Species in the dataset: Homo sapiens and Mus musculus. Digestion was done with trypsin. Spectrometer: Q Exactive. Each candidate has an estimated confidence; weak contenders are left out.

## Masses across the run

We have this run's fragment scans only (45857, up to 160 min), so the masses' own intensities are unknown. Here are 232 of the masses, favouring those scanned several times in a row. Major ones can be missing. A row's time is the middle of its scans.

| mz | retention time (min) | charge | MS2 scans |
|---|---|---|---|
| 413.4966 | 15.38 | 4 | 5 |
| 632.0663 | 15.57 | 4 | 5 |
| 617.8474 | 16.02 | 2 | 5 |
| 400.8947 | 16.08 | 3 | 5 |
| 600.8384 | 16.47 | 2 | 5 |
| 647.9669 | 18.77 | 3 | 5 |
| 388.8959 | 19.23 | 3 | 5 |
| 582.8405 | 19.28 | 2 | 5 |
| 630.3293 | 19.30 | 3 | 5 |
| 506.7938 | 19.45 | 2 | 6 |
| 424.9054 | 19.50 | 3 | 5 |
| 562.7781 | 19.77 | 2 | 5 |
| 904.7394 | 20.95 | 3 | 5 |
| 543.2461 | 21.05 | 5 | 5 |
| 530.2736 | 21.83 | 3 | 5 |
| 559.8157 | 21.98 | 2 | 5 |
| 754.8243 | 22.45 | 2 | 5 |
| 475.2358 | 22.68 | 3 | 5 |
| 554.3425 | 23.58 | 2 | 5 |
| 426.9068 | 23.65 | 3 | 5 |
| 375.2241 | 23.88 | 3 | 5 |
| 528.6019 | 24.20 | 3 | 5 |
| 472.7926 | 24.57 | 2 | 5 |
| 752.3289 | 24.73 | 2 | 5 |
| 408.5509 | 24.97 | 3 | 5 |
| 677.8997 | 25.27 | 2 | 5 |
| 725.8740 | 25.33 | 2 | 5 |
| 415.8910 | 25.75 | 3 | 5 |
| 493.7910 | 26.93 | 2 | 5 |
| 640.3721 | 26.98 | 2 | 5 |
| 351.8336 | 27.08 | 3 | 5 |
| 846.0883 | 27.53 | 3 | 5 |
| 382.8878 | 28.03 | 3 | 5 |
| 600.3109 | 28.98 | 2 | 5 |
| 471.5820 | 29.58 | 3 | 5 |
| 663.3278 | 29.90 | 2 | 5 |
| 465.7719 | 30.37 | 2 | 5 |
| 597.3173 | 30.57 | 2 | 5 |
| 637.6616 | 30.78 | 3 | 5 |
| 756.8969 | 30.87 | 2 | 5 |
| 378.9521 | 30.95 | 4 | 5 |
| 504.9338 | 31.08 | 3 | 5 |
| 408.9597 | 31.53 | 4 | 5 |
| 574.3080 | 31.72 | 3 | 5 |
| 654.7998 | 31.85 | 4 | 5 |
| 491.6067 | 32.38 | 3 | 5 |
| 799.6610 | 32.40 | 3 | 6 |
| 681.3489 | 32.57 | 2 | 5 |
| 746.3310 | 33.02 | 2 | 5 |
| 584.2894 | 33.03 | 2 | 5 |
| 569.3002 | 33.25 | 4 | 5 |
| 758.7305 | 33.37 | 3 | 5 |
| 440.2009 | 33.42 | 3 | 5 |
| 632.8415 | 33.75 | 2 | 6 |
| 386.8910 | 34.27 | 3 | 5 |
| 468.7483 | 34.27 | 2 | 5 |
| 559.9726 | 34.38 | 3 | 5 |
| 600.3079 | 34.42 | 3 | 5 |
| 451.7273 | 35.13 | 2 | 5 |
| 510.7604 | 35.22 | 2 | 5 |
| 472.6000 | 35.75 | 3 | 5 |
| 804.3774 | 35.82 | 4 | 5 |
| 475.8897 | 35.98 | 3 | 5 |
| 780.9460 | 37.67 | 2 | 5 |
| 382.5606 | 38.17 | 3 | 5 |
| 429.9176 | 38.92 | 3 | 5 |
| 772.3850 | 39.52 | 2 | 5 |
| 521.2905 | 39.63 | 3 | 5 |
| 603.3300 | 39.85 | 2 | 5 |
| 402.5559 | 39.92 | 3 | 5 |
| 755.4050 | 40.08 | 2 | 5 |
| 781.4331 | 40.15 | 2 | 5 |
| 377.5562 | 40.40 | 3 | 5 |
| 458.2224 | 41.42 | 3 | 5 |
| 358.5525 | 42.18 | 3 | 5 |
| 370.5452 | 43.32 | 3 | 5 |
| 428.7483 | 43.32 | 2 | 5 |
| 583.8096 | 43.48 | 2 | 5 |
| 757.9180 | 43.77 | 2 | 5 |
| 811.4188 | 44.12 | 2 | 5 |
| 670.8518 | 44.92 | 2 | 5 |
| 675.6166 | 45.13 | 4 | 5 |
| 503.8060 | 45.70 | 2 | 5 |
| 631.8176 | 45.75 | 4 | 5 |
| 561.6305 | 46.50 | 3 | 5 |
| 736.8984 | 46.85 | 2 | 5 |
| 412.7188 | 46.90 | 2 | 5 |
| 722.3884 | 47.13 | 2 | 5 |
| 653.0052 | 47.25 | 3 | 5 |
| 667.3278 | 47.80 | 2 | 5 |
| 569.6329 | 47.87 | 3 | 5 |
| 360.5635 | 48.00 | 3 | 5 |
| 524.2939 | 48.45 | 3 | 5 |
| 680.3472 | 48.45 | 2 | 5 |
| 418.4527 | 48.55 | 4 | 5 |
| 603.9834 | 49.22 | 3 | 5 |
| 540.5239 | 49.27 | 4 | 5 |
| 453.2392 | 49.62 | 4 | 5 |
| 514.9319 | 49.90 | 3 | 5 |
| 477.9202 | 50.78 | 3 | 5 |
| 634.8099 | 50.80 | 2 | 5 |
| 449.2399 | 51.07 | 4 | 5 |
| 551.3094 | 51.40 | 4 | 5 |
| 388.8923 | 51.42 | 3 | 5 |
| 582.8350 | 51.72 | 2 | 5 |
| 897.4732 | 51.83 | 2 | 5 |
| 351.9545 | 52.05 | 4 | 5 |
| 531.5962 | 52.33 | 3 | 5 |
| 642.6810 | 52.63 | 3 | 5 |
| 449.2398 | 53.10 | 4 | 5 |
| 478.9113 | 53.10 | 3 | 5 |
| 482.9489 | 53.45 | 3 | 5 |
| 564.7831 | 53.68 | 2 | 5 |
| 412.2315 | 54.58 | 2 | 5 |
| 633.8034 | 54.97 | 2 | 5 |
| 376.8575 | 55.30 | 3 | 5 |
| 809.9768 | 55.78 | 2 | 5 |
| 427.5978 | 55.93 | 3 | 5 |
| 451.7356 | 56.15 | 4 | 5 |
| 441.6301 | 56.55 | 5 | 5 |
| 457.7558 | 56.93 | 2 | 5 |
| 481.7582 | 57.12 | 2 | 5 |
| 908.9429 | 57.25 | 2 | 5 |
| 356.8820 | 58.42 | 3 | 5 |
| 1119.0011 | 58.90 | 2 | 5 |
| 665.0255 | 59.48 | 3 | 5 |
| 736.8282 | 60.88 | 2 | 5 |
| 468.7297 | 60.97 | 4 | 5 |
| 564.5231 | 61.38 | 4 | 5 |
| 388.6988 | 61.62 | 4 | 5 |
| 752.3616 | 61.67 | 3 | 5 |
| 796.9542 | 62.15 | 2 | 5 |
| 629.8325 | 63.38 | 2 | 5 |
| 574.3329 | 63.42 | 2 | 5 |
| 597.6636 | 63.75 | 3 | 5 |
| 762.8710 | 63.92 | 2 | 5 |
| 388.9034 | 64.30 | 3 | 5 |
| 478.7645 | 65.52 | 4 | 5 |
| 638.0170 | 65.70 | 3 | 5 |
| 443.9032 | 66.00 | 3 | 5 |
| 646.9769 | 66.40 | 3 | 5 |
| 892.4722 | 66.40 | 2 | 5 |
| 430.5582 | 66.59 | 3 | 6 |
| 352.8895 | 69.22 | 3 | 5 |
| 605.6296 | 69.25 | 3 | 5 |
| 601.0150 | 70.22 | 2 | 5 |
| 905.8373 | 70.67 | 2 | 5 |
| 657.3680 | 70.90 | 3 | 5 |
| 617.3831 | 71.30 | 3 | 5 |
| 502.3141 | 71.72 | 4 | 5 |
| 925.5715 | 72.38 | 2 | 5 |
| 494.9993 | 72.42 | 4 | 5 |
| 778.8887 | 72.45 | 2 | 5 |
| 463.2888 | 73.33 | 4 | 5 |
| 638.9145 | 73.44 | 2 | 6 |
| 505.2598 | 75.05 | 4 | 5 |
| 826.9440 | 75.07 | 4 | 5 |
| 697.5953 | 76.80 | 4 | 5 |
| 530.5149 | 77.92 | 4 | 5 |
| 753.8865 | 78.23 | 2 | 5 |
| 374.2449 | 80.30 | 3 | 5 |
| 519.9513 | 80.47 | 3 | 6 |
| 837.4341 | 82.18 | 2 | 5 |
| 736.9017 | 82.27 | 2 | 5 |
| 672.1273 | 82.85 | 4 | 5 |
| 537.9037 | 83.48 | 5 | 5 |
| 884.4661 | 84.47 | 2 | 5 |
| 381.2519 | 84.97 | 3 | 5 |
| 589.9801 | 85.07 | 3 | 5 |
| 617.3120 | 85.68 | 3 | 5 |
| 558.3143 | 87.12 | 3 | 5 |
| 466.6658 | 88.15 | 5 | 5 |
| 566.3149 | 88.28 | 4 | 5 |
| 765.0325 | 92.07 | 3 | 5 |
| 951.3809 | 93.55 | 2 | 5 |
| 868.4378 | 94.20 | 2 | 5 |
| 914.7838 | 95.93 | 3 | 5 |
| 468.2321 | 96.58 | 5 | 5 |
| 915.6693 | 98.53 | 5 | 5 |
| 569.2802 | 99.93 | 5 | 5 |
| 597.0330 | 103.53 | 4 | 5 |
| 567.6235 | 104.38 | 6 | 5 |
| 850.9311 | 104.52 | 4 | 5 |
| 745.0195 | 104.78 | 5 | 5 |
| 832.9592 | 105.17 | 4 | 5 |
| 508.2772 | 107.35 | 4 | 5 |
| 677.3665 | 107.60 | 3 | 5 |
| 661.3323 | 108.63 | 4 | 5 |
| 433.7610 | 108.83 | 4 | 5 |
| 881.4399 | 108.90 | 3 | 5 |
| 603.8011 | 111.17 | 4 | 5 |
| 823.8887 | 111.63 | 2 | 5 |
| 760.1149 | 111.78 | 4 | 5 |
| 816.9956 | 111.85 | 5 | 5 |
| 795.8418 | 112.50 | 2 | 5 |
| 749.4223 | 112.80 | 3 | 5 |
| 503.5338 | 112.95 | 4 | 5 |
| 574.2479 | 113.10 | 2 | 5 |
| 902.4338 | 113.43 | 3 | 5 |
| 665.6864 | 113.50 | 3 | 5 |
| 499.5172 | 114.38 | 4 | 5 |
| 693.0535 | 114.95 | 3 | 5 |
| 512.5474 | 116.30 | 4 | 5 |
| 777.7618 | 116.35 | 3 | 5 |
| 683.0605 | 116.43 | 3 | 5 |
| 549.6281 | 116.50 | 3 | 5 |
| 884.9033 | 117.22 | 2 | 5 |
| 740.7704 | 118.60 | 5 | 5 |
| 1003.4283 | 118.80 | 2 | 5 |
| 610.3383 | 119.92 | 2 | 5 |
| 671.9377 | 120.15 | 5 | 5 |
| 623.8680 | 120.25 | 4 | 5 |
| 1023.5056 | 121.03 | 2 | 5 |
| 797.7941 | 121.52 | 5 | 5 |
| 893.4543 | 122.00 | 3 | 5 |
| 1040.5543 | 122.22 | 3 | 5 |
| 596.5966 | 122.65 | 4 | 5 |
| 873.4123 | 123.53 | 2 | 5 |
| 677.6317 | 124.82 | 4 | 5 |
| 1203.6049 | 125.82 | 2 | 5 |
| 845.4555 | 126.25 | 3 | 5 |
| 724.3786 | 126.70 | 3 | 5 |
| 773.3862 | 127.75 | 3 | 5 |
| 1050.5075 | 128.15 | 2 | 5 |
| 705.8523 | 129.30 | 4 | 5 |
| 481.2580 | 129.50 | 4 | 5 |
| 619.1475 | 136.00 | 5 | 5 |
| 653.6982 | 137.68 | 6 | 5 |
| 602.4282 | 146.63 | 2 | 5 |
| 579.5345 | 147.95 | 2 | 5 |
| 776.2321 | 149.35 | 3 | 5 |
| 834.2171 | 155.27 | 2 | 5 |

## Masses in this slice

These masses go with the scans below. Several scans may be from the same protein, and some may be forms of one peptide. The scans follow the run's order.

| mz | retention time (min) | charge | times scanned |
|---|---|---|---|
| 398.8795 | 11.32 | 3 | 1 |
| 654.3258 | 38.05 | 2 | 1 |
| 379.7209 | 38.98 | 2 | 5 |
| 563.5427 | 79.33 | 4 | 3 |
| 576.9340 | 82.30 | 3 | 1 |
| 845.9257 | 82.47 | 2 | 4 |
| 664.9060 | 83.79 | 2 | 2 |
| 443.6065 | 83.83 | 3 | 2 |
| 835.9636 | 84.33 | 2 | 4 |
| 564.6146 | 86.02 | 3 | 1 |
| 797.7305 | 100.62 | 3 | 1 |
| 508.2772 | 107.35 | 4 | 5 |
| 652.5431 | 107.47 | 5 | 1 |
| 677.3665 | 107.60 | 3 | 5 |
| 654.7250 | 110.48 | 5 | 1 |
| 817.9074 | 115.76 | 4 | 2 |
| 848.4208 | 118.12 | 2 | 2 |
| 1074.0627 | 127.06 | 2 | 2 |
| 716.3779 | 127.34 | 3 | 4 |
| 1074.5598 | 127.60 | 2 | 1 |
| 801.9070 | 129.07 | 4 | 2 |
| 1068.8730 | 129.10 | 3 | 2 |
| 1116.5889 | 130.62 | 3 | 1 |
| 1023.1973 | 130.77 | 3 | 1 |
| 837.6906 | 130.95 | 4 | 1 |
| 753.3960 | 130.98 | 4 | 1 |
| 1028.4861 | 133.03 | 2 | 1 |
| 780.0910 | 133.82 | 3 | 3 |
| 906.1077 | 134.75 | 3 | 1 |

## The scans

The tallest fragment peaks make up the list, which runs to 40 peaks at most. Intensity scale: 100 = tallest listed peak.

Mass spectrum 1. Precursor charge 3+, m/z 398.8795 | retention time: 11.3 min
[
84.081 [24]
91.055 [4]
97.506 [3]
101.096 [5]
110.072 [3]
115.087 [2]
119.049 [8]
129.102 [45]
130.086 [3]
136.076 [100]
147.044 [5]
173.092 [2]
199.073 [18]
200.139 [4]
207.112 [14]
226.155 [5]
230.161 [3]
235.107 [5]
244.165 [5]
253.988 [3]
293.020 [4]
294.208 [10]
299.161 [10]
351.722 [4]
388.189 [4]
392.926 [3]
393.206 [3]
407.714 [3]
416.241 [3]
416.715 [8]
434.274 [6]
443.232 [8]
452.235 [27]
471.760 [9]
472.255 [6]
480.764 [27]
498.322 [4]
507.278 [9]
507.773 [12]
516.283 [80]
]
Sequence: YAEEDRRKK, probability 99%
Source protein: Stress-70 protein, mitochondrial (HSPA9, P38646)
Annotated peaks:
294.208 y4++
351.722 y5++
416.241 y6++
480.764 y7++
516.283 y8++
235.107 b2+
129.102 y1-H2O+
130.086 y1-NH3+
471.760 y7-H2O++
472.255 y7-NH3++
507.278 y8-H2O++
507.773 y8-NH3++
207.112 a2+
393.206 prec-NH3+++
84.081 imm. K-NH3
136.076 imm. Y

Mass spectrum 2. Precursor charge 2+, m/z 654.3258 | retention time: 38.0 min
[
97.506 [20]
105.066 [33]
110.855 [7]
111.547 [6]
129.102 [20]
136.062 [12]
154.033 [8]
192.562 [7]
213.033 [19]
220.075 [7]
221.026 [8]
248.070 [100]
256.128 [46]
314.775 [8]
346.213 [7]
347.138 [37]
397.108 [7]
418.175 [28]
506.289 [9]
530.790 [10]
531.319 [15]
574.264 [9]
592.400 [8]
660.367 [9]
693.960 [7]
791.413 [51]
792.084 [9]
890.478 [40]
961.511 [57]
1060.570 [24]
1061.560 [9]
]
Sequence: SC(+57.02)VAVMEGKQAK, probability 99%
Source protein: Stress-70 protein, mitochondrial (HSPA9, P38646)
Annotated peaks:
346.213 y3+
531.319 y5+
660.367 y6+
791.413 y7+
890.478 y8+
961.511 y9+
1060.570 y10+
530.790 y10++
248.070 b2+
347.138 b3+
418.175 b4+
129.102 y1-H2O+
220.075 a2+

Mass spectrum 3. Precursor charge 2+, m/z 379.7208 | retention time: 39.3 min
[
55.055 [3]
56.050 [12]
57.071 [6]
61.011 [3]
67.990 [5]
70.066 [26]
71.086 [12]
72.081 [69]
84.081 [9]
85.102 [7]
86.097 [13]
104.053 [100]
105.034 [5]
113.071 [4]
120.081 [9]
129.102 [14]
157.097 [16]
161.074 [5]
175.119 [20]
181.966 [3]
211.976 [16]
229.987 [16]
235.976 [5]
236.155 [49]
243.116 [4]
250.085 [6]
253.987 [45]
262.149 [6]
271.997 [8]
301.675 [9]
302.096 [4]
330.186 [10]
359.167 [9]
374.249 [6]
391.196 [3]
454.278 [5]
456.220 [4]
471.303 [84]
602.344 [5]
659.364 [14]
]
Sequence: VGMPAKR, probability 99%
Source protein: Stress-70 protein, mitochondrial (HSPA9, P38646)
Annotated peaks:
175.119 y1+
374.249 y3+
471.303 y4+
236.155 y4++
602.344 y5+
301.675 y5++
659.364 y6+
330.186 y6++
157.097 b2+
454.278 y4-NH3+
129.102 a2+
70.066 imm. P
72.081 imm. V
84.081 imm. K-NH3
104.053 imm. M

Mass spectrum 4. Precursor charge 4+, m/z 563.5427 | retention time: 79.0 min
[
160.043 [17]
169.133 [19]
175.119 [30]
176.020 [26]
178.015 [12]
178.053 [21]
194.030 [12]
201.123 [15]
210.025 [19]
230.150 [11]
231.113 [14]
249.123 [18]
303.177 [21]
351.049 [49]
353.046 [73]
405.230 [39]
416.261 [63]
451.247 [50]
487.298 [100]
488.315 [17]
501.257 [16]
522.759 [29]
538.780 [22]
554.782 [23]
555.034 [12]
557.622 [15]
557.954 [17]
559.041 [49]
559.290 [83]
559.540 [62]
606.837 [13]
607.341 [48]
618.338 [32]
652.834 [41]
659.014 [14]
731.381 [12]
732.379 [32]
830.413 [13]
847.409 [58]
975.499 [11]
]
Sequence: EFKRETGVDLTKDNMALQR, probability 99%
Source protein: Stress-70 protein, mitochondrial (HSPA9, P38646)
Annotated peaks:
175.119 y1+
303.177 y2+
416.261 y3+
487.298 y4+
618.338 y5+
732.379 y6+
847.409 y7+
975.499 y8+
538.780 y9++
652.834 y11++
659.014 y17+++
830.413 b7-H2O+
522.759 b9-H2O++
249.123 a2+
559.041 prec-H2O++++
559.290 prec-NH3++++
230.150 int. TK
559.540 prec-NH3++++ isotope

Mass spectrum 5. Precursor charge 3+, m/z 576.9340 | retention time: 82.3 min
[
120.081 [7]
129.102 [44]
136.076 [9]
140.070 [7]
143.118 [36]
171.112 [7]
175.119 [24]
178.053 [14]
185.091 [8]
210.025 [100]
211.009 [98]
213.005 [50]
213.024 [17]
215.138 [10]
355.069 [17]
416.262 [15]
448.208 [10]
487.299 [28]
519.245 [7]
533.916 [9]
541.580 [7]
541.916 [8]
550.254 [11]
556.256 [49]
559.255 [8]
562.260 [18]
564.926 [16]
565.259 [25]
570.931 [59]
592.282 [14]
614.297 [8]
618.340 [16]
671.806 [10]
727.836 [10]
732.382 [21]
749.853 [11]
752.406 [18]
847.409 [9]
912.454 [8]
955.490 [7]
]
Against scan 4, this peptide measures about 522.36 Da lighter. Recurring here: that scan's y1+, y3+, y4+, y5+, y6+ and y7+.
Sequence: ETGVDLTKDNMALQR with a calcium ion in place of two protons (+37.947 Da); the site is not settled, probability 90%
Source protein: Stress-70 protein, mitochondrial (HSPA9, P38646)
Annotated peaks:
175.119 y1+
416.262 y3+
487.299 y4+
618.340 y5+
732.382 y6+
847.409 y7+
671.806 y11++
749.853 y13++
570.931 prec-H2O+++

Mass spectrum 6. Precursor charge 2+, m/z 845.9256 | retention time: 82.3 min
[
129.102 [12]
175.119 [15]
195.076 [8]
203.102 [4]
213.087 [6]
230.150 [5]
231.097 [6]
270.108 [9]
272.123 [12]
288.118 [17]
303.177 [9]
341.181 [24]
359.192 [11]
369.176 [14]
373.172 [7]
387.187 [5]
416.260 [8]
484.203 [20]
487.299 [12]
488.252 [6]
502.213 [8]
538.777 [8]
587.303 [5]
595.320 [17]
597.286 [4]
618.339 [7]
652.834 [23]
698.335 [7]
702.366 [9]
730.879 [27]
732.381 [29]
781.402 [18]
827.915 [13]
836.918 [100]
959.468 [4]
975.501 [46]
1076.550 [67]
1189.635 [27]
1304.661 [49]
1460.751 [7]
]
Compared with scan 5, the neutral mass is about 37.94 Da lighter. The peaks in common include that scan's y1+, y3+, y4+, y5+ and y6+. Moved by the same mass, divided by the ion's charge: that scan's y11++ to 652.834, y13++ to 730.879.
Sequence: ETGVDLTKDNMALQR, probability 99%
Source protein: Stress-70 protein, mitochondrial (HSPA9, P38646)
Annotated peaks:
175.119 y1+
303.177 y2+
416.260 y3+
487.299 y4+
618.339 y5+
732.381 y6+
975.501 y8+
488.252 y8++
1076.550 y9+
538.777 y9++
1189.635 y10+
595.320 y10++
1304.661 y11+
652.834 y11++
702.366 y12++
1460.751 y13+
730.879 y13++
781.402 y14++
231.097 b2+
288.118 b3+
387.187 b4+
502.213 b5+
959.468 b9+
213.087 b2-H2O+
270.108 b3-H2O+
369.176 b4-H2O+
484.203 b5-H2O+
597.286 b6-H2O+
698.335 b7-H2O+
203.102 a2+
359.192 a4+
836.918 prec-H2O++
230.150 int. TK
272.123 int. GVD
373.172 int. TGVD

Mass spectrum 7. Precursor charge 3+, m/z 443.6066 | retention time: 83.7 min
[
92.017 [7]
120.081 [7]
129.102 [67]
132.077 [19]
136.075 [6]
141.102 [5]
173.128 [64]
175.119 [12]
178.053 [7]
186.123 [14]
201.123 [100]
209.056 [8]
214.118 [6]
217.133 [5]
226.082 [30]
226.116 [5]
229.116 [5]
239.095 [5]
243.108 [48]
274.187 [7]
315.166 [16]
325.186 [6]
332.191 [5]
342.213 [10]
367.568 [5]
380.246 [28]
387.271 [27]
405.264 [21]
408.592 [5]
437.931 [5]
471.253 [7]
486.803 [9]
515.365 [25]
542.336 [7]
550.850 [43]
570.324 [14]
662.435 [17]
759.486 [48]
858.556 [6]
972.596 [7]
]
Sequence: DIKNVPFKIVR, probability 99%
Source protein: Stress-70 protein, mitochondrial (HSPA9, P38646)
Annotated peaks:
175.119 y1+
274.187 y2+
387.271 y3+
515.365 y4+
662.435 y5+
759.486 y6+
380.246 y6++
858.556 y7+
972.596 y8+
486.803 y8++
550.850 y9++
367.568 y9+++
405.264 y10+++
229.116 b2+
471.253 b4+
570.324 b5+
542.336 y9-NH3++
325.186 b6-H2O++
201.123 a2+
437.931 prec-NH3+++
186.123 int. NV-CO
214.118 int. NV
342.213 int. KNV
120.081 imm. F

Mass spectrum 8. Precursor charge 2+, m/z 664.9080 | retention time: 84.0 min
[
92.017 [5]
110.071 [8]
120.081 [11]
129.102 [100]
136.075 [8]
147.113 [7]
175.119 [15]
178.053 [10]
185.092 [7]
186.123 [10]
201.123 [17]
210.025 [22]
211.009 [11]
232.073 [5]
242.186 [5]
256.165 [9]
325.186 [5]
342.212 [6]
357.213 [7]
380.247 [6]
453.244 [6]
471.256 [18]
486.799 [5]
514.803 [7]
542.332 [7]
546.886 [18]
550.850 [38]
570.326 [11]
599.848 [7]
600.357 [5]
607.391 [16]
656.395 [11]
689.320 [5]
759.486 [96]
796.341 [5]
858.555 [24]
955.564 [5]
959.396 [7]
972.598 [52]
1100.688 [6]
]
Same neutral mass as scan 7, in a different charge state and at about the same time. Shared peaks include scan 7's b5+, y1+, y6+, y6++, y7+, y8+, y8++ and y9++.
Sequence: DIKNVPFKIVR, probability 99%
Source protein: Stress-70 protein, mitochondrial (HSPA9, P38646)
Annotated peaks:
175.119 y1+
759.486 y6+
380.247 y6++
858.555 y7+
972.598 y8+
486.799 y8++
1100.688 y9+
550.850 y9++
607.391 y10++
357.213 b3+
471.256 b4+
570.326 b5+
955.564 y8-NH3+
542.332 y9-NH3++
453.244 b4-H2O+
325.186 b6-H2O++
201.123 a2+
656.395 prec-NH3++
242.186 int. IK
342.212 int. KNV
120.081 imm. F

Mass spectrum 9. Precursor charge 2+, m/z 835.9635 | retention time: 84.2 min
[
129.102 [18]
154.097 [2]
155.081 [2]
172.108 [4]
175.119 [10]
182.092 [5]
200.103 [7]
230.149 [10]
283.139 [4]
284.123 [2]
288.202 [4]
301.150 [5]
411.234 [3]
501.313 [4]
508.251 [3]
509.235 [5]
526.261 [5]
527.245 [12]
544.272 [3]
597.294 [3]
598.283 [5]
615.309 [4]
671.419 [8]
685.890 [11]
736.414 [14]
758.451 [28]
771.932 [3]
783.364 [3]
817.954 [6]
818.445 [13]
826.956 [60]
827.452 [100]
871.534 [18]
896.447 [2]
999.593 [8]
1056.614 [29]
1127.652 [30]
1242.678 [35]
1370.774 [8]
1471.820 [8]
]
Sequence: QATKDAGQISGLNVLR, probability 99%
Source protein: Stress-70 protein, mitochondrial (HSPA9, P38646)
Annotated peaks:
175.119 y1+
288.202 y2+
501.313 y4+
671.419 y6+
758.451 y7+
871.534 y8+
999.593 y9+
1056.614 y10+
1127.652 y11+
1242.678 y12+
1370.774 y13+
685.890 y13++
1471.820 y14+
736.414 y14++
771.932 y15++
200.103 b2+
301.150 b3+
544.272 b5+
615.309 b6+
182.092 b2-H2O+
283.139 b3-H2O+
284.123 b3-NH3+
411.234 b4-H2O+
526.261 b5-H2O+
527.245 b5-NH3+
597.294 b6-H2O+
598.283 b6-NH3+
783.364 b8-NH3+
896.447 b9-NH3+
172.108 a2+
826.956 prec-H2O++
827.452 prec-NH3++
230.149 int. TK

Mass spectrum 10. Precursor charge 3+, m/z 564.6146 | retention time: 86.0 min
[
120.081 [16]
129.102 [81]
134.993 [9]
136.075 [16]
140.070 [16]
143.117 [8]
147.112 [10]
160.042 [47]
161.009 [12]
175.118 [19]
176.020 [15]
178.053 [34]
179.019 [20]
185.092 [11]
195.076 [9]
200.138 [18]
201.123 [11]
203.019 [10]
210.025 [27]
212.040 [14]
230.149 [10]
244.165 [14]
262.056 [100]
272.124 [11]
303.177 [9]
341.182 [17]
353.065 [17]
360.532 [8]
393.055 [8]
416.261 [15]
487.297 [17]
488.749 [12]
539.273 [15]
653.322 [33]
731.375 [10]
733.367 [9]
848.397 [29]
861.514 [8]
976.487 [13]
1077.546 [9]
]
Relative to scan 6, this peptide measures about 0.99 Da heavier. The peaks in common include scan 6's y1+, y2+, y3+ and y4+. Shifted by that mass, divided by the ion's charge: that scan's y6+ to 733.367, y8+ to 976.487, y8++ to 488.749, y9+ to 1077.546, y9++ to 539.273.
Sequence: ETGVDLTKDN(+0.98)MALQR, probability 95%
Source protein: Stress-70 protein, mitochondrial (HSPA9, P38646)
Annotated peaks:
175.118 y1+
303.177 y2+
416.261 y3+
487.297 y4+
733.367 y6+
848.397 y7+
976.487 y8+
488.749 y8++
1077.546 y9+
539.273 y9++
653.322 y11++
731.375 y13++
272.124 int. GVD

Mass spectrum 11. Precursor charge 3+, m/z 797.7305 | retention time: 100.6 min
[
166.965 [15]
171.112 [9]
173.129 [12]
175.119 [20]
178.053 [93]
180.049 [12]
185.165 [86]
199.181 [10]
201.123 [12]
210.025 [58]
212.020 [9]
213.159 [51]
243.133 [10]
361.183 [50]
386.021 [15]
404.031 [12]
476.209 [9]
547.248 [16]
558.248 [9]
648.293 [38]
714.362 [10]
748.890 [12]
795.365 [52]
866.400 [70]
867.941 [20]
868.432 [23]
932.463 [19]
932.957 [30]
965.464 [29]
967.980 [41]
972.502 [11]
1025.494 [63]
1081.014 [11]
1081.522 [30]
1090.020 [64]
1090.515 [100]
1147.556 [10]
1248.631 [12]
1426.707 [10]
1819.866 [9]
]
Sequence: VLEN(+0.98)AEGARTTPSVVAFTADGER, probability 99%
Source protein: Stress-70 protein, mitochondrial (HSPA9, P38646)
Annotated peaks:
175.119 y1+
361.183 y3+
476.209 y4+
547.248 y5+
648.293 y6+
795.365 y7+
866.400 y8+
965.464 y9+
1248.631 y12+
867.941 y17++
932.463 y18++
967.980 y19++
1025.494 y20++
1090.020 y21++
213.159 b2+
1426.707 b14+
1081.014 y21-H2O++
185.165 a2+
171.112 int. VA
243.133 int. LE
932.957 y18++ isotope
1090.515 y21++ isotope

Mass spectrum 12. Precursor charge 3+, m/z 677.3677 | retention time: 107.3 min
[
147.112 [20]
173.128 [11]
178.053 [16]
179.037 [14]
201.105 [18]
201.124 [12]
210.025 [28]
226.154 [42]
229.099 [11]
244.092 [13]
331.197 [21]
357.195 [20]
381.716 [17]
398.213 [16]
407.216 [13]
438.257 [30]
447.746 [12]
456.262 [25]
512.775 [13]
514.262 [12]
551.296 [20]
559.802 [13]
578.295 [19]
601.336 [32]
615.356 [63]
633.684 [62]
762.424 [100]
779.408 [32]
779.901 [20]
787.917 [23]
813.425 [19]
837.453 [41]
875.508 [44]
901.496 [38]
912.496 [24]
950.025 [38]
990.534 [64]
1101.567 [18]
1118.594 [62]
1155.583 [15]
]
Sequence: MPKVQQTVQDLFGRAPSK, probability 99%
Source protein: Stress-70 protein, mitochondrial (HSPA9, P38646)
Annotated peaks:
147.112 y1+
331.197 y3+
615.356 y6+
762.424 y7+
381.716 y7++
875.508 y8+
438.257 y8++
990.534 y9+
1118.594 y10+
559.802 y10++
787.917 y14++
837.453 y15++
901.496 y16++
601.336 y16+++
950.025 y17++
633.684 y17+++
229.099 b2+
357.195 b3+
456.262 b4+
813.425 b7+
407.216 b7++
912.496 b8+
1155.583 b10+
578.295 b10++
1101.567 y10-NH3+
779.408 y14-NH3++
398.213 b7-H2O++
447.746 b8-H2O++
201.105 a2+
173.128 int. TV-CO
201.124 int. TV
226.154 int. PK
244.092 int. QD

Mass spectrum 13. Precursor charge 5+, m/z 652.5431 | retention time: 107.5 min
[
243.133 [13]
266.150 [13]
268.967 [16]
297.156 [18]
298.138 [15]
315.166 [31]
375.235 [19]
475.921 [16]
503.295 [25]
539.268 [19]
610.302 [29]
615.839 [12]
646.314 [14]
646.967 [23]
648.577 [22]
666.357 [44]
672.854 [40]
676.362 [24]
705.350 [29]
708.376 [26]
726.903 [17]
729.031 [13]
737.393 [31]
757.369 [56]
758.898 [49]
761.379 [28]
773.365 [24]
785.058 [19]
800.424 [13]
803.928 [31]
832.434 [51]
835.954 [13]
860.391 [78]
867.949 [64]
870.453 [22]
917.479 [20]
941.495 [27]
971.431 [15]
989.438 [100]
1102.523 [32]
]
Sequence: VLENAEGARTTPSVVAFTADGERLVGM(+15.99)PAKR, probability 60%
Source protein: Stress-70 protein, mitochondrial (HSPA9, P38646), if the peptide is right
Annotated peaks:
672.854 y12++
708.376 y13++
758.898 y14++
832.434 y15++
867.949 y16++
917.479 y17++
726.903 y14-CH4SO++
835.954 y16-CH4SO++
Probably co-isolated: NSLESYAFNMK [z=2] - b3+ 315.166, y4+ 539.268, y5+ 610.302, y6+ 773.365, y7+ 860.391, y8+ 989.438, y9+ 1102.523

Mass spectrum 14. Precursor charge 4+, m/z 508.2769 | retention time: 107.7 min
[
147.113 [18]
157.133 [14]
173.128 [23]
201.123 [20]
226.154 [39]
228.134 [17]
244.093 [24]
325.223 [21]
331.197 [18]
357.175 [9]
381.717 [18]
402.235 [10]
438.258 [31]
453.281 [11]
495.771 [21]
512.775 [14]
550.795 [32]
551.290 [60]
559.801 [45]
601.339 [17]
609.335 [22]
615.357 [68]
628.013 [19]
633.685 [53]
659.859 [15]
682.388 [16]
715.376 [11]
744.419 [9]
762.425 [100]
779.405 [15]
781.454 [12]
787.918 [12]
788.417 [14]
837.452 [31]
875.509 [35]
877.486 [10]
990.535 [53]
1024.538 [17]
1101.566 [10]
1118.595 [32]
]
Same neutral mass as scan 12, in a different charge state and at about the same time. Recurring here: scan 12's y8++, y9+, y10+, y10++, y14++, y15++, y16+++ and y17+++.
Sequence: MPKVQQTVQDLFGRAPSK, probability 99%
Source protein: Stress-70 protein, mitochondrial (HSPA9, P38646)
Annotated peaks:
147.113 y1+
331.197 y3+
402.235 y4+
615.357 y6+
762.425 y7+
381.717 y7++
875.509 y8+
438.258 y8++
990.535 y9+
495.771 y9++
1118.595 y10+
559.801 y10++
609.335 y11++
659.859 y12++
787.918 y14++
837.452 y15++
601.339 y16+++
633.685 y17+++
744.419 y7-H2O+
1101.566 y10-NH3+
550.795 y10-H2O++
551.290 y10-NH3++
715.376 y13-NH3++
779.405 y14-NH3++
173.128 int. TV-CO
201.123 int. TV
226.154 int. PK
228.134 int. VQ
244.093 int. QD
325.223 int. PKV
357.175 int. QDL
453.281 int. PKVQ
682.388 int. PKVQQT
788.417 y14++ isotope

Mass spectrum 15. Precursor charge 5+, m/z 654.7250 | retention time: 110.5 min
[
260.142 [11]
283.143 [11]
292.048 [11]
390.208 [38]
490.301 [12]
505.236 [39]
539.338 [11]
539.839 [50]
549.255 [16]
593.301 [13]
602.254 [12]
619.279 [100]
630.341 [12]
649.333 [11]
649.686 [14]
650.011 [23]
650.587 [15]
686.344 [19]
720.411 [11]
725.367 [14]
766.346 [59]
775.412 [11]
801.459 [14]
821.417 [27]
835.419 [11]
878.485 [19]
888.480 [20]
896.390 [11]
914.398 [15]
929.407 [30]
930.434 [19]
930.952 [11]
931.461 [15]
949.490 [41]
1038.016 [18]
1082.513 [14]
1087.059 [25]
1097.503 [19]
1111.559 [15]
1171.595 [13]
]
Sequence: MKETAENYLGHTAKN(+0.98)AVITVPAYFNDSQR, probability 40% or MKETAEN(+0.98)YLGHTAKNAVITVPAYFNDSQR, probability 35%
The fragments leave the site open.
Source protein: Stress-70 protein, mitochondrial (HSPA9, P38646), if the peptide is right
Annotated peaks (best match):
390.208 y3+
505.236 y4+
619.279 y5+
766.346 y6+
929.407 y7+
1097.503 y9+
549.255 y9++
260.142 b2+
1087.059 b20++
835.419 b23+++
602.254 y5-NH3+

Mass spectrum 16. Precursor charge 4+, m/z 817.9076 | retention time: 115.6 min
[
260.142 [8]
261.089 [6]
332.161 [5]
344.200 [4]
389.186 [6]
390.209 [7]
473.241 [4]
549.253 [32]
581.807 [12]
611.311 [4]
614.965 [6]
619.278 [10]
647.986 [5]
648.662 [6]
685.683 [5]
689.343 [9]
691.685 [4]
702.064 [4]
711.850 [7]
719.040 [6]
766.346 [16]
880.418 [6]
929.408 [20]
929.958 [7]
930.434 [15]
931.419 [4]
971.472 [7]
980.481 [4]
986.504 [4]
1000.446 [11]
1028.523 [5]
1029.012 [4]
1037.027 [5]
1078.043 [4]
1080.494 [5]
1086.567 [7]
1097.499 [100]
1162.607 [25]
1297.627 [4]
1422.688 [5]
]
Sequence: MKETAENYLGHTAKNAVITVPAYFNDSQR, probability 90%
Source protein: Stress-70 protein, mitochondrial (HSPA9, P38646)
Annotated peaks:
390.209 y3+
619.278 y5+
766.346 y6+
929.408 y7+
1000.446 y8+
1097.499 y9+
549.253 y9++
1297.627 y11+
260.142 b2+
389.186 b3+
1080.494 b9+
880.418 b16++
929.958 b17++
986.504 b18++
1037.027 b19++
691.685 b19+++
1086.567 b20++
1078.043 b20-NH3++
332.161 int. PAY

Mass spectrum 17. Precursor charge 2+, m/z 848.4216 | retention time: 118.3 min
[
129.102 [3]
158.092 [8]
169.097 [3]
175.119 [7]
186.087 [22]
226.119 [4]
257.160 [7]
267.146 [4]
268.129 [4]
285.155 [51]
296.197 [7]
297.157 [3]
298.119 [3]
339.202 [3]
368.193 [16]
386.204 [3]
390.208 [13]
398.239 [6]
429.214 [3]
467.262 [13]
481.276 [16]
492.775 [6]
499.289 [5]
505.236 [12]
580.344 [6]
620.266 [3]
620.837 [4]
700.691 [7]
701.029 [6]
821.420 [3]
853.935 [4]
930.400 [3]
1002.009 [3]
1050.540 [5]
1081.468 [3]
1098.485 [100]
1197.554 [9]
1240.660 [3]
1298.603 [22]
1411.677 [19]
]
Sequence: NAVITVPAYFN(+0.98)DSQR, probability 99%
Source protein: Stress-70 protein, mitochondrial (HSPA9, P38646) (or a close relative)
Annotated peaks:
175.119 y1+
390.208 y3+
505.236 y4+
620.266 y5+
930.400 y7+
1098.485 y9+
1197.554 y10+
1298.603 y11+
1411.677 y12+
186.087 b2+
285.155 b3+
398.239 b4+
499.289 b5+
1081.468 y9-NH3+
267.146 b3-H2O+
268.129 b3-NH3+
481.276 b5-H2O+
580.344 b6-H2O+
158.092 a2+
257.160 a3+
169.097 int. PA

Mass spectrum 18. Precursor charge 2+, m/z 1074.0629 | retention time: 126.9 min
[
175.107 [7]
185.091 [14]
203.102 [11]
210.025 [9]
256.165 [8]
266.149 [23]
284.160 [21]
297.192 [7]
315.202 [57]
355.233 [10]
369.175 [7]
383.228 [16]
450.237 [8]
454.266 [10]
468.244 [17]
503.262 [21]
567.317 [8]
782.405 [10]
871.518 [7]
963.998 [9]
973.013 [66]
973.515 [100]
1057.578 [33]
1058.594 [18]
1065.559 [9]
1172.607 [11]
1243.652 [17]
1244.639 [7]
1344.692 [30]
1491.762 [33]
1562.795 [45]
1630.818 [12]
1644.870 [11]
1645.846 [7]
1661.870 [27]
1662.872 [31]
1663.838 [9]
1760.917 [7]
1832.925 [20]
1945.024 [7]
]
Sequence: TTPSVVAFTADGERLVGMPAK, probability 99%
Source protein: Stress-70 protein, mitochondrial (HSPA9, P38646)
Annotated peaks:
315.202 y3+
503.262 y5+
871.518 y8+
1057.578 y10+
1172.607 y11+
1243.652 y12+
1344.692 y13+
1491.762 y14+
1562.795 y15+
1661.870 y16+
1760.917 y17+
1945.024 y19+
973.013 y19++
203.102 b2+
1644.870 b16+
1832.925 b18+
297.192 y3-H2O+
963.998 y19-H2O++
185.091 b2-H2O+
369.175 b4-H2O+
468.244 b5-H2O+
567.317 b6-H2O+
175.107 a2+
1065.559 prec-NH3++
266.149 int. PSV-H2O
284.160 int. PSV
383.228 int. PSVV
454.266 int. PSVVA
973.515 y19++ isotope
1662.872 y16+ isotope

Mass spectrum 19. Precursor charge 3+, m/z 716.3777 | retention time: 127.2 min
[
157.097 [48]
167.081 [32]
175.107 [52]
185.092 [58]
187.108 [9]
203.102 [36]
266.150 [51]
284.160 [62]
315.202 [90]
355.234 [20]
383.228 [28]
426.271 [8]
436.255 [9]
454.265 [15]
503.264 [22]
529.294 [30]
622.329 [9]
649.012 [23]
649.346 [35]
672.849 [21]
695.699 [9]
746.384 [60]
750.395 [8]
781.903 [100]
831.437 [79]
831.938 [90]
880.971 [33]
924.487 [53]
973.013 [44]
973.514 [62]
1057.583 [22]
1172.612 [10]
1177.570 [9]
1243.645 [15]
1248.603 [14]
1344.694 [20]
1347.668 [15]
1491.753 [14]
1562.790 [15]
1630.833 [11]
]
Same neutral mass as scan 18, in a different charge state and at about the same time. The peaks in common include that scan's y5+, y10+, y11+, y12+, y13+, y14+, y15+ and y19++.
Sequence: TTPSVVAFTADGERLVGMPAK, probability 99%
Source protein: Stress-70 protein, mitochondrial (HSPA9, P38646)
Annotated peaks:
315.202 y3+
503.264 y5+
1057.583 y10+
529.294 y10++
1172.612 y11+
1243.645 y12+
622.329 y12++
1344.694 y13+
672.849 y13++
1491.753 y14+
746.384 y14++
1562.790 y15+
781.903 y15++
831.437 y16++
880.971 y17++
924.487 y18++
973.013 y19++
649.012 y19+++
203.102 b2+
185.092 b2-H2O+
175.107 a2+
157.097 int. VG
187.108 int. SV
266.150 int. PSV-H2O
284.160 int. PSV
383.228 int. PSVV
454.265 int. PSVVA
649.346 y19+++ isotope
831.938 y16++ isotope
973.514 y19++ isotope

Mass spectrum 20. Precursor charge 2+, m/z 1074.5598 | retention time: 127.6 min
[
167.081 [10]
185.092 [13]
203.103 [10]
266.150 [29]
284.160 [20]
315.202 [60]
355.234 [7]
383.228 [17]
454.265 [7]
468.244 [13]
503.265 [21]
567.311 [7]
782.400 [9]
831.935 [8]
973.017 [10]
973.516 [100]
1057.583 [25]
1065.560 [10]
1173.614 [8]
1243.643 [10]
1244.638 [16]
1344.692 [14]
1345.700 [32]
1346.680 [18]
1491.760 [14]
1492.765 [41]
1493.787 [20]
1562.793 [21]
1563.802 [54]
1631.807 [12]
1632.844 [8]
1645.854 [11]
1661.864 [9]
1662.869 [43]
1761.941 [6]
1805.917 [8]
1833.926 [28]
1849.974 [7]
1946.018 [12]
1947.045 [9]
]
Sequence: unknown

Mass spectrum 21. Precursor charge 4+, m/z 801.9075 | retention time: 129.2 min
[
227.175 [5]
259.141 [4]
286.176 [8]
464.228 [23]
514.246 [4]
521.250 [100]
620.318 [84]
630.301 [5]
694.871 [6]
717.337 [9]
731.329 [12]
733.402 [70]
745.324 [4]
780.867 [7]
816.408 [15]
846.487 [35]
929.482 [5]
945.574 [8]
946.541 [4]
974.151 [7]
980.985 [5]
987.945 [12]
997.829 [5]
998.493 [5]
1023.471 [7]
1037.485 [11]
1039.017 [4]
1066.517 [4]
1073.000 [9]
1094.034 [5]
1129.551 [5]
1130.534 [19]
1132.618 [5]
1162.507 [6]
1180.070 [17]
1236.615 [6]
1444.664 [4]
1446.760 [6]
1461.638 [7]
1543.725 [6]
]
Sequence: TIAPC(+57.02)QKAMQDAEVSKSDIGEVILVGGMTR, probability 90%
Source protein: Stress-70 protein, mitochondrial (HSPA9, P38646)
Annotated peaks:
464.228 y4+
521.250 y5+
620.318 y6+
733.402 y7+
846.487 y8+
1446.760 y14+
286.176 b3+
1129.551 b10+
1444.664 b13+
1543.725 b14+
1130.534 b21++
1180.070 b22++
1236.615 b23++
259.141 y2-NH3+
227.175 int. IL
514.246 int. PC(+57.02)QK

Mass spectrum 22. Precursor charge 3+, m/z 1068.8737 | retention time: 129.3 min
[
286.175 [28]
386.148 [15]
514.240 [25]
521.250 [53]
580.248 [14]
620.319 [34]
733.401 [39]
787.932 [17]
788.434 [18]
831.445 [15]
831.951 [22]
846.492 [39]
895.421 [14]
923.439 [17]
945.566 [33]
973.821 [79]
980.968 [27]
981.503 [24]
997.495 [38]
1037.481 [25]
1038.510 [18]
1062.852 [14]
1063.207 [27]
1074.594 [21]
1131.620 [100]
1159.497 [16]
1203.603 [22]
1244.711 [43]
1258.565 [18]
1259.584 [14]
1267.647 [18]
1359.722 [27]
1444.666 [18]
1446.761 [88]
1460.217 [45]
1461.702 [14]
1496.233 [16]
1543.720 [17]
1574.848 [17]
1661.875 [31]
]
The same neutral mass as scan 21, in a different charge state and at about the same time. The peaks in common include that scan's b3+, b13+, b14+, y5+, y6+, y7+, y8+ and y14+.
Sequence: TIAPC(+57.02)QKAMQDAEVSKSDIGEVILVGGMTR, probability 99%
Source protein: Stress-70 protein, mitochondrial (HSPA9, P38646)
Annotated peaks:
521.250 y5+
620.319 y6+
733.401 y7+
846.492 y8+
945.566 y9+
1074.594 y10+
1131.620 y11+
1244.711 y12+
1359.722 y13+
1446.761 y14+
1574.848 y15+
787.932 y15++
1661.875 y16+
831.445 y16++
1203.603 y23++
1267.647 y24++
1460.217 y27++
973.821 y27+++
997.495 y28+++
286.175 b3+
1444.666 b13+
1543.720 b14+
923.439 b17++
980.968 b18++
1062.852 prec-H2O+++
1063.207 prec-NH3+++
386.148 int. PC(+57.02)Q
514.240 int. PC(+57.02)QK
788.434 y15++ isotope
831.951 y16++ isotope

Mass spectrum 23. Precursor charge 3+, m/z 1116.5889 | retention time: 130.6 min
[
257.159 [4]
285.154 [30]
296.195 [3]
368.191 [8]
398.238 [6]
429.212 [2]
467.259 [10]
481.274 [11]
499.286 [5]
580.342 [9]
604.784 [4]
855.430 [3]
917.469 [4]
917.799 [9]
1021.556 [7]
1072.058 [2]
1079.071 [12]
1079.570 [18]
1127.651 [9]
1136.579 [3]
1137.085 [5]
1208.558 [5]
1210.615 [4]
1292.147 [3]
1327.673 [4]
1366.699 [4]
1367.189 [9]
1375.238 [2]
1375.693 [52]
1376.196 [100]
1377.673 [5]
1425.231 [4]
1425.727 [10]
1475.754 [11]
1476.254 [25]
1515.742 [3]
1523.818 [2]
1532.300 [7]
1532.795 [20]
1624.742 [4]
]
Compared with scan 17, this peptide measures about 1651.92 Da heavier. Recurring here: scan 17's b3+, b4+ and b5+.
Sequence: NAVITVPAYFN(+0.98)DSQRQATKDAGQISGLNVLR, probability 90%
Source protein: Stress-70 protein, mitochondrial (HSPA9, P38646)
Annotated peaks:
1127.651 y11+
1021.556 y19++
1079.071 y20++
1136.579 y21++
1375.693 y25++
1425.231 y26++
1475.754 y27++
1532.300 y28++
285.154 b3+
398.238 b4+
499.286 b5+
1366.699 y25-H2O++
1367.189 y25-NH3++
481.274 b5-H2O+
580.342 b6-H2O+
257.159 a3+
1079.570 y20++ isotope
1137.085 y21++ isotope
1376.196 y25++ isotope
1425.727 y26++ isotope
1476.254 y27++ isotope
1532.795 y28++ isotope

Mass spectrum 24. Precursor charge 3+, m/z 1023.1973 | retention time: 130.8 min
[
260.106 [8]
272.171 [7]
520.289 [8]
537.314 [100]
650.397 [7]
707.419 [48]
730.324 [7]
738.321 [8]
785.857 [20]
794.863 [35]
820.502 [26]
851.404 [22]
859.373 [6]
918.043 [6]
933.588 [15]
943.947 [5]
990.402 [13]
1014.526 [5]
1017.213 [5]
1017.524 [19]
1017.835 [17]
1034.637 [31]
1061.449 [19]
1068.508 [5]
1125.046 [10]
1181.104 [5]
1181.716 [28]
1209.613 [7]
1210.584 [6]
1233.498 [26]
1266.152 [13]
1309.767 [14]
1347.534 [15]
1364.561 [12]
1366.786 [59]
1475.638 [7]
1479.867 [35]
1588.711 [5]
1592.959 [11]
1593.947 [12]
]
Sequence: VC(+57.02)QGEREMAGDNKLLGQFTLIGIPPAPR, probability 99%
Source protein: Stress-70 protein, mitochondrial (HSPA9, P38646)
Annotated peaks:
272.171 y2+
537.314 y5+
650.397 y6+
707.419 y7+
820.502 y8+
933.588 y9+
1034.637 y10+
1181.716 y11+
1309.767 y12+
1366.786 y13+
1479.867 y14+
1592.959 y15+
918.043 y17++
260.106 b2+
730.324 b6+
859.373 b7+
990.402 b8+
1061.449 b9+
1233.498 b11+
1347.534 b12+
1475.638 b13+
738.321 b13++
1588.711 b14+
794.863 b14++
851.404 b15++
943.947 b17++
1266.152 b23++
520.289 y5-NH3+
785.857 b14-H2O++
1017.524 prec-NH3+++

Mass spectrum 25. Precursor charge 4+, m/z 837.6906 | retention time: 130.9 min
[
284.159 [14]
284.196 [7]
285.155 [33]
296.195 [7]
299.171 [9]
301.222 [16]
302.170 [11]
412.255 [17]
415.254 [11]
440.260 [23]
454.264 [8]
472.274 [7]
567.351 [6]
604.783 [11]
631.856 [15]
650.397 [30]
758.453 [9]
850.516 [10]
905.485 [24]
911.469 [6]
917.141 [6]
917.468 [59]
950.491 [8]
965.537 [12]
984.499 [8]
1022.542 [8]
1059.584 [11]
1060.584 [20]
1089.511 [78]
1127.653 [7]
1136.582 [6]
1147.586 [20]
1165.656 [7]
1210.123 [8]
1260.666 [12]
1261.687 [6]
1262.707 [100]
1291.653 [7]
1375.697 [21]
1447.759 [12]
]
Same neutral mass as scan 23, in a different charge state and at about the same time. Recurring here: scan 23's b3+, y11+, y21++ and y25++.
Sequence: NAVITVPAYFN(+0.98)DSQRQATKDAGQISGLNVLR, probability 60% or NAVITVPAYFNDSQRQ(+0.98)ATKDAGQISGLNVLR, probability 10% or NAVITVPAYFNDSQ(+0.98)RQATKDAGQISGLNVLR, probability 10%
The fragments leave the site open.
Source protein: Stress-70 protein, mitochondrial (HSPA9, P38646), if the peptide is right
Annotated peaks (best match):
758.453 y7+
1127.653 y11+
1136.582 y21++
1210.123 y22++
1291.653 y23++
1375.697 y25++
917.468 y25+++
950.491 y26+++
285.155 b3+
284.196 int. AVI
299.171 int. GQI

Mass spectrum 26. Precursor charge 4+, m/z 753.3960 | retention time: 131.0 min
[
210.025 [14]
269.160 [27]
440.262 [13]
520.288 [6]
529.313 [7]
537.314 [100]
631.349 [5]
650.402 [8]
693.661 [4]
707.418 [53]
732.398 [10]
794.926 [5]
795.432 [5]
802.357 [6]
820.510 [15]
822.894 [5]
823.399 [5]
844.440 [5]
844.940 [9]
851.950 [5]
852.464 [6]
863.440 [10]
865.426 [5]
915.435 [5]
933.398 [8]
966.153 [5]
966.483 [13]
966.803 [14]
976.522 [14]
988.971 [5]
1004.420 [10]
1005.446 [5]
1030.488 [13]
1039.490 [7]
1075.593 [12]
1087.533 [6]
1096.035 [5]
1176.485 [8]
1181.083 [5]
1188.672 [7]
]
Compared with scan 24, the neutral mass is about 57.02 Da lighter. The peaks in common include that scan's y5+, y6+, y7+ and y8+. Shifted by that mass, divided by the ion's charge: scan 24's b7+ to 802.357, b8+ to 933.398, b9+ to 1004.420, b11+ to 1176.485, b15++ to 822.894.
Sequence: VCQGEREMAGDNKLLGQFTLIGIPPAPR, probability 90%
Source protein: Stress-70 protein, mitochondrial (HSPA9, P38646)
Annotated peaks:
440.262 y4+
537.314 y5+
269.160 y5++
650.402 y6+
707.418 y7+
820.510 y8+
802.357 b7+
933.398 b8+
1004.420 b9+
1176.485 b11+
822.894 b15++
915.435 b17++
988.971 b18++
1039.490 b19++
1096.035 b20++
1181.083 b22++
520.288 y5-NH3+
1030.488 b19-H2O++
1087.533 b20-NH3++
823.399 b15++ isotope

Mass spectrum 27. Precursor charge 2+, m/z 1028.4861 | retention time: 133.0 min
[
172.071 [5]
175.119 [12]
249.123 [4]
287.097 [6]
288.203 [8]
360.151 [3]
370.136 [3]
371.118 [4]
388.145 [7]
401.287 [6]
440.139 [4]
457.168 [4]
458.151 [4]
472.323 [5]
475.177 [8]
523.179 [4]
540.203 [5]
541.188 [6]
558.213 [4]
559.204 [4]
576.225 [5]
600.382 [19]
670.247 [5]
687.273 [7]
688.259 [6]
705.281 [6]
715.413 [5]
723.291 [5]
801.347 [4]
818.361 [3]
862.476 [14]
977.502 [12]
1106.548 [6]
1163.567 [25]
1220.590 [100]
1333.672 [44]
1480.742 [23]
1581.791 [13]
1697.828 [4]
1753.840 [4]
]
Sequence: STNGDTFLGGEDFDQALLR, probability 99%
Source protein: Stress-70 protein, mitochondrial (HSPA9, P38646)
Annotated peaks:
175.119 y1+
288.203 y2+
401.287 y3+
472.323 y4+
600.382 y5+
715.413 y6+
862.476 y7+
977.502 y8+
1106.548 y9+
1163.567 y10+
1220.590 y11+
1333.672 y12+
1480.742 y13+
1581.791 y14+
1753.840 y16+
360.151 b4+
475.177 b5+
576.225 b6+
723.291 b7+
457.168 b5-H2O+
458.151 b5-NH3+
558.213 b6-H2O+
559.204 b6-NH3+
705.281 b7-H2O+
818.361 b8-H2O+
172.071 int. NG
249.123 int. TF
287.097 int. NGD
388.145 int. TNGD

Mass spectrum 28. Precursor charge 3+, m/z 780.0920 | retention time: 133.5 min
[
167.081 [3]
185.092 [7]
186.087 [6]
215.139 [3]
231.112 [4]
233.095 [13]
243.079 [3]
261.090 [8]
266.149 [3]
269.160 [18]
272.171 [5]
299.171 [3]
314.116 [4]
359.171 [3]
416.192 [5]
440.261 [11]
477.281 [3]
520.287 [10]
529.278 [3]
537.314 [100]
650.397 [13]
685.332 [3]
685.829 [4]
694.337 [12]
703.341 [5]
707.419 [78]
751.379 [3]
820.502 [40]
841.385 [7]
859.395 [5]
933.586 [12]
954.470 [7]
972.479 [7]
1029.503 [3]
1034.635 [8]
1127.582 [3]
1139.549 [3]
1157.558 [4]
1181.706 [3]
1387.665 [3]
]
Against scan 26, the neutral mass is about 672.30 Da lighter. Shared peaks include scan 26's y4+, y5+, y5++, y6+, y7+ and y8+. Shifted by that mass, divided by the ion's charge: that scan's b8+ to 261.090 (b2+ here), b19++ to 703.341 (b13++ here).
Sequence: EMAGDNKLLGQFTLIGIPPAPR, probability 99%
Source protein: Stress-70 protein, mitochondrial (HSPA9, P38646)
Annotated peaks:
272.171 y2+
440.261 y4+
537.314 y5+
269.160 y5++
650.397 y6+
707.419 y7+
820.502 y8+
933.586 y9+
1034.635 y10+
1181.706 y11+
261.090 b2+
859.395 b8+
972.479 b9+
1029.503 b10+
1157.558 b11+
703.341 b13++
520.287 y5-NH3+
243.079 b2-H2O+
314.116 b3-H2O+
841.385 b8-H2O+
954.470 b9-H2O+
1139.549 b11-H2O+
1387.665 b13-H2O+
694.337 b13-H2O++
233.095 a2+
186.087 int. GQ
215.139 int. TL
266.149 int. PPA
299.171 int. LGQ

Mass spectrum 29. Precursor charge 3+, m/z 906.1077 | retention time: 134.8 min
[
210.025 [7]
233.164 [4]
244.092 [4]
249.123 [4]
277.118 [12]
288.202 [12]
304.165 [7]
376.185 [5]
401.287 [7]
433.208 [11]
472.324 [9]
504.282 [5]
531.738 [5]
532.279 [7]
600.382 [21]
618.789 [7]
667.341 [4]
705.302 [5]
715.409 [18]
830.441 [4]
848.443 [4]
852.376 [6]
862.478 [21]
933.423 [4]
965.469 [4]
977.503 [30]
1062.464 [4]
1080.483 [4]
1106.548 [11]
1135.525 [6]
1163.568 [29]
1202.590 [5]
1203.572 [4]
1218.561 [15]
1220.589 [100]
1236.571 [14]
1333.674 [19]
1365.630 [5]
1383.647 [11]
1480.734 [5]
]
Compared with scan 27, the neutral mass is about 660.34 Da heavier. The peaks in common include that scan's y6+, y7+, y8+, y9+, y10+, y11+, y12+ and y13+. Shifted by that mass: that scan's b5+ to 1135.525 (b11+ here), b6+ to 1236.571 (b12+ here), b7+ to 1383.647 (b13+ here).
Sequence: GVFEVKSTN(+0.98)GDTFLGGEDFDQALLR, probability 95%
Source protein: Stress-70 protein, mitochondrial (HSPA9, P38646)
Annotated peaks:
288.202 y2+
401.287 y3+
472.324 y4+
600.382 y5+
715.409 y6+
862.478 y7+
977.503 y8+
1106.548 y9+
1163.568 y10+
1220.589 y11+
1333.674 y12+
667.341 y12++
1480.734 y13+
304.165 b3+
433.208 b4+
532.279 b5+
848.443 b8+
1135.525 b11+
1236.571 b12+
618.789 b12++
1383.647 b13+
1203.572 y11-NH3+
830.441 b8-H2O+
1218.561 b12-H2O+
1365.630 b13-H2O+
504.282 a5+
244.092 int. DQ
249.123 int. TF
277.118 int. FE
376.185 int. VFE

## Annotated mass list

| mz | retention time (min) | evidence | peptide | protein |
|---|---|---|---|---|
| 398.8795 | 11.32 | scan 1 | YAEEDRRKK | HSPA9 |
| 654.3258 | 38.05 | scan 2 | SC(+57.02)VAVMEGKQAK | HSPA9 |
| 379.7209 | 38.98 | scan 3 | VGMPAKR | HSPA9 |
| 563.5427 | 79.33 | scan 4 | EFKRETGVDLTKDNMALQR | HSPA9 |
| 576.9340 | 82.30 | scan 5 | ETGVDLTKDNMALQR with a calcium ion in place of two protons (+37.947 Da) (unlocalised) | HSPA9 |
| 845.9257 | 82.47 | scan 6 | ETGVDLTKDNMALQR | HSPA9 |
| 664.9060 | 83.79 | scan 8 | DIKNVPFKIVR | HSPA9 |
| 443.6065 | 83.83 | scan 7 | DIKNVPFKIVR | HSPA9 |
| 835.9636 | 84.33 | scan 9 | QATKDAGQISGLNVLR | HSPA9 |
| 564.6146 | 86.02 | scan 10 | ETGVDLTKDN(+0.98)MALQR | HSPA9 |
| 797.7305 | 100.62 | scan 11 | VLEN(+0.98)AEGARTTPSVVAFTADGER | HSPA9 |
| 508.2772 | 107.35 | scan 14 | MPKVQQTVQDLFGRAPSK | HSPA9 |
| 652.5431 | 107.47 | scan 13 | VLENAEGARTTPSVVAFTADGERLVGM(+15.99)PAKR (uncertain) | HSPA9, if the peptide is right |
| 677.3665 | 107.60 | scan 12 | MPKVQQTVQDLFGRAPSK | HSPA9 |
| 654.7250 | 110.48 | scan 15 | MKETAENYLGHTAKN(+0.98)AVITVPAYFNDSQR (only a guess) | HSPA9, if the peptide is right |
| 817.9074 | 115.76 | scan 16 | MKETAENYLGHTAKNAVITVPAYFNDSQR | HSPA9 |
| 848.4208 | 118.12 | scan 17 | NAVITVPAYFN(+0.98)DSQR | HSPA9 (or a close relative) |
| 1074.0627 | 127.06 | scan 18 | TTPSVVAFTADGERLVGMPAK | HSPA9 |
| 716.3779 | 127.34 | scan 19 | TTPSVVAFTADGERLVGMPAK | HSPA9 |
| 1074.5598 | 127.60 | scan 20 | unassigned | - |
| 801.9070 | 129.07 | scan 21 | TIAPC(+57.02)QKAMQDAEVSKSDIGEVILVGGMTR | HSPA9 |
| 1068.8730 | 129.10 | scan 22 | TIAPC(+57.02)QKAMQDAEVSKSDIGEVILVGGMTR | HSPA9 |
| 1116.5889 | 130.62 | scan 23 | NAVITVPAYFN(+0.98)DSQRQATKDAGQISGLNVLR | HSPA9 |
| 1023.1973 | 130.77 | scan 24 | VC(+57.02)QGEREMAGDNKLLGQFTLIGIPPAPR | HSPA9 |
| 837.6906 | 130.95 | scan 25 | NAVITVPAYFN(+0.98)DSQRQATKDAGQISGLNVLR (uncertain) | HSPA9, if the peptide is right |
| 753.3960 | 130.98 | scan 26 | VCQGEREMAGDNKLLGQFTLIGIPPAPR | HSPA9 |
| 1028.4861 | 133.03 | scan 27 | STNGDTFLGGEDFDQALLR | HSPA9 |
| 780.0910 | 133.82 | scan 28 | EMAGDNKLLGQFTLIGIPPAPR | HSPA9 |
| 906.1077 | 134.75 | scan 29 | GVFEVKSTN(+0.98)GDTFLGGEDFDQALLR | HSPA9 |

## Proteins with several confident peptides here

- Scans 1, 2, 3, 4, 5, 6, 7, 8, 9, 10, 11, 12, 14, 16, 17, 18, 19, 21, 22, 23, 24, 26, 27, 28 and 29: 18 peptides of Stress-70 protein, mitochondrial (HSPA9, P38646). These scans cover residues 65-107, 136-146, 174-218, 260-284, 289-307, 362-409, 486-513 and 568-576 of its 679 residues. 1 of the peptides could also come from a close relative. Scans 13, 15 and 25 may belong here too.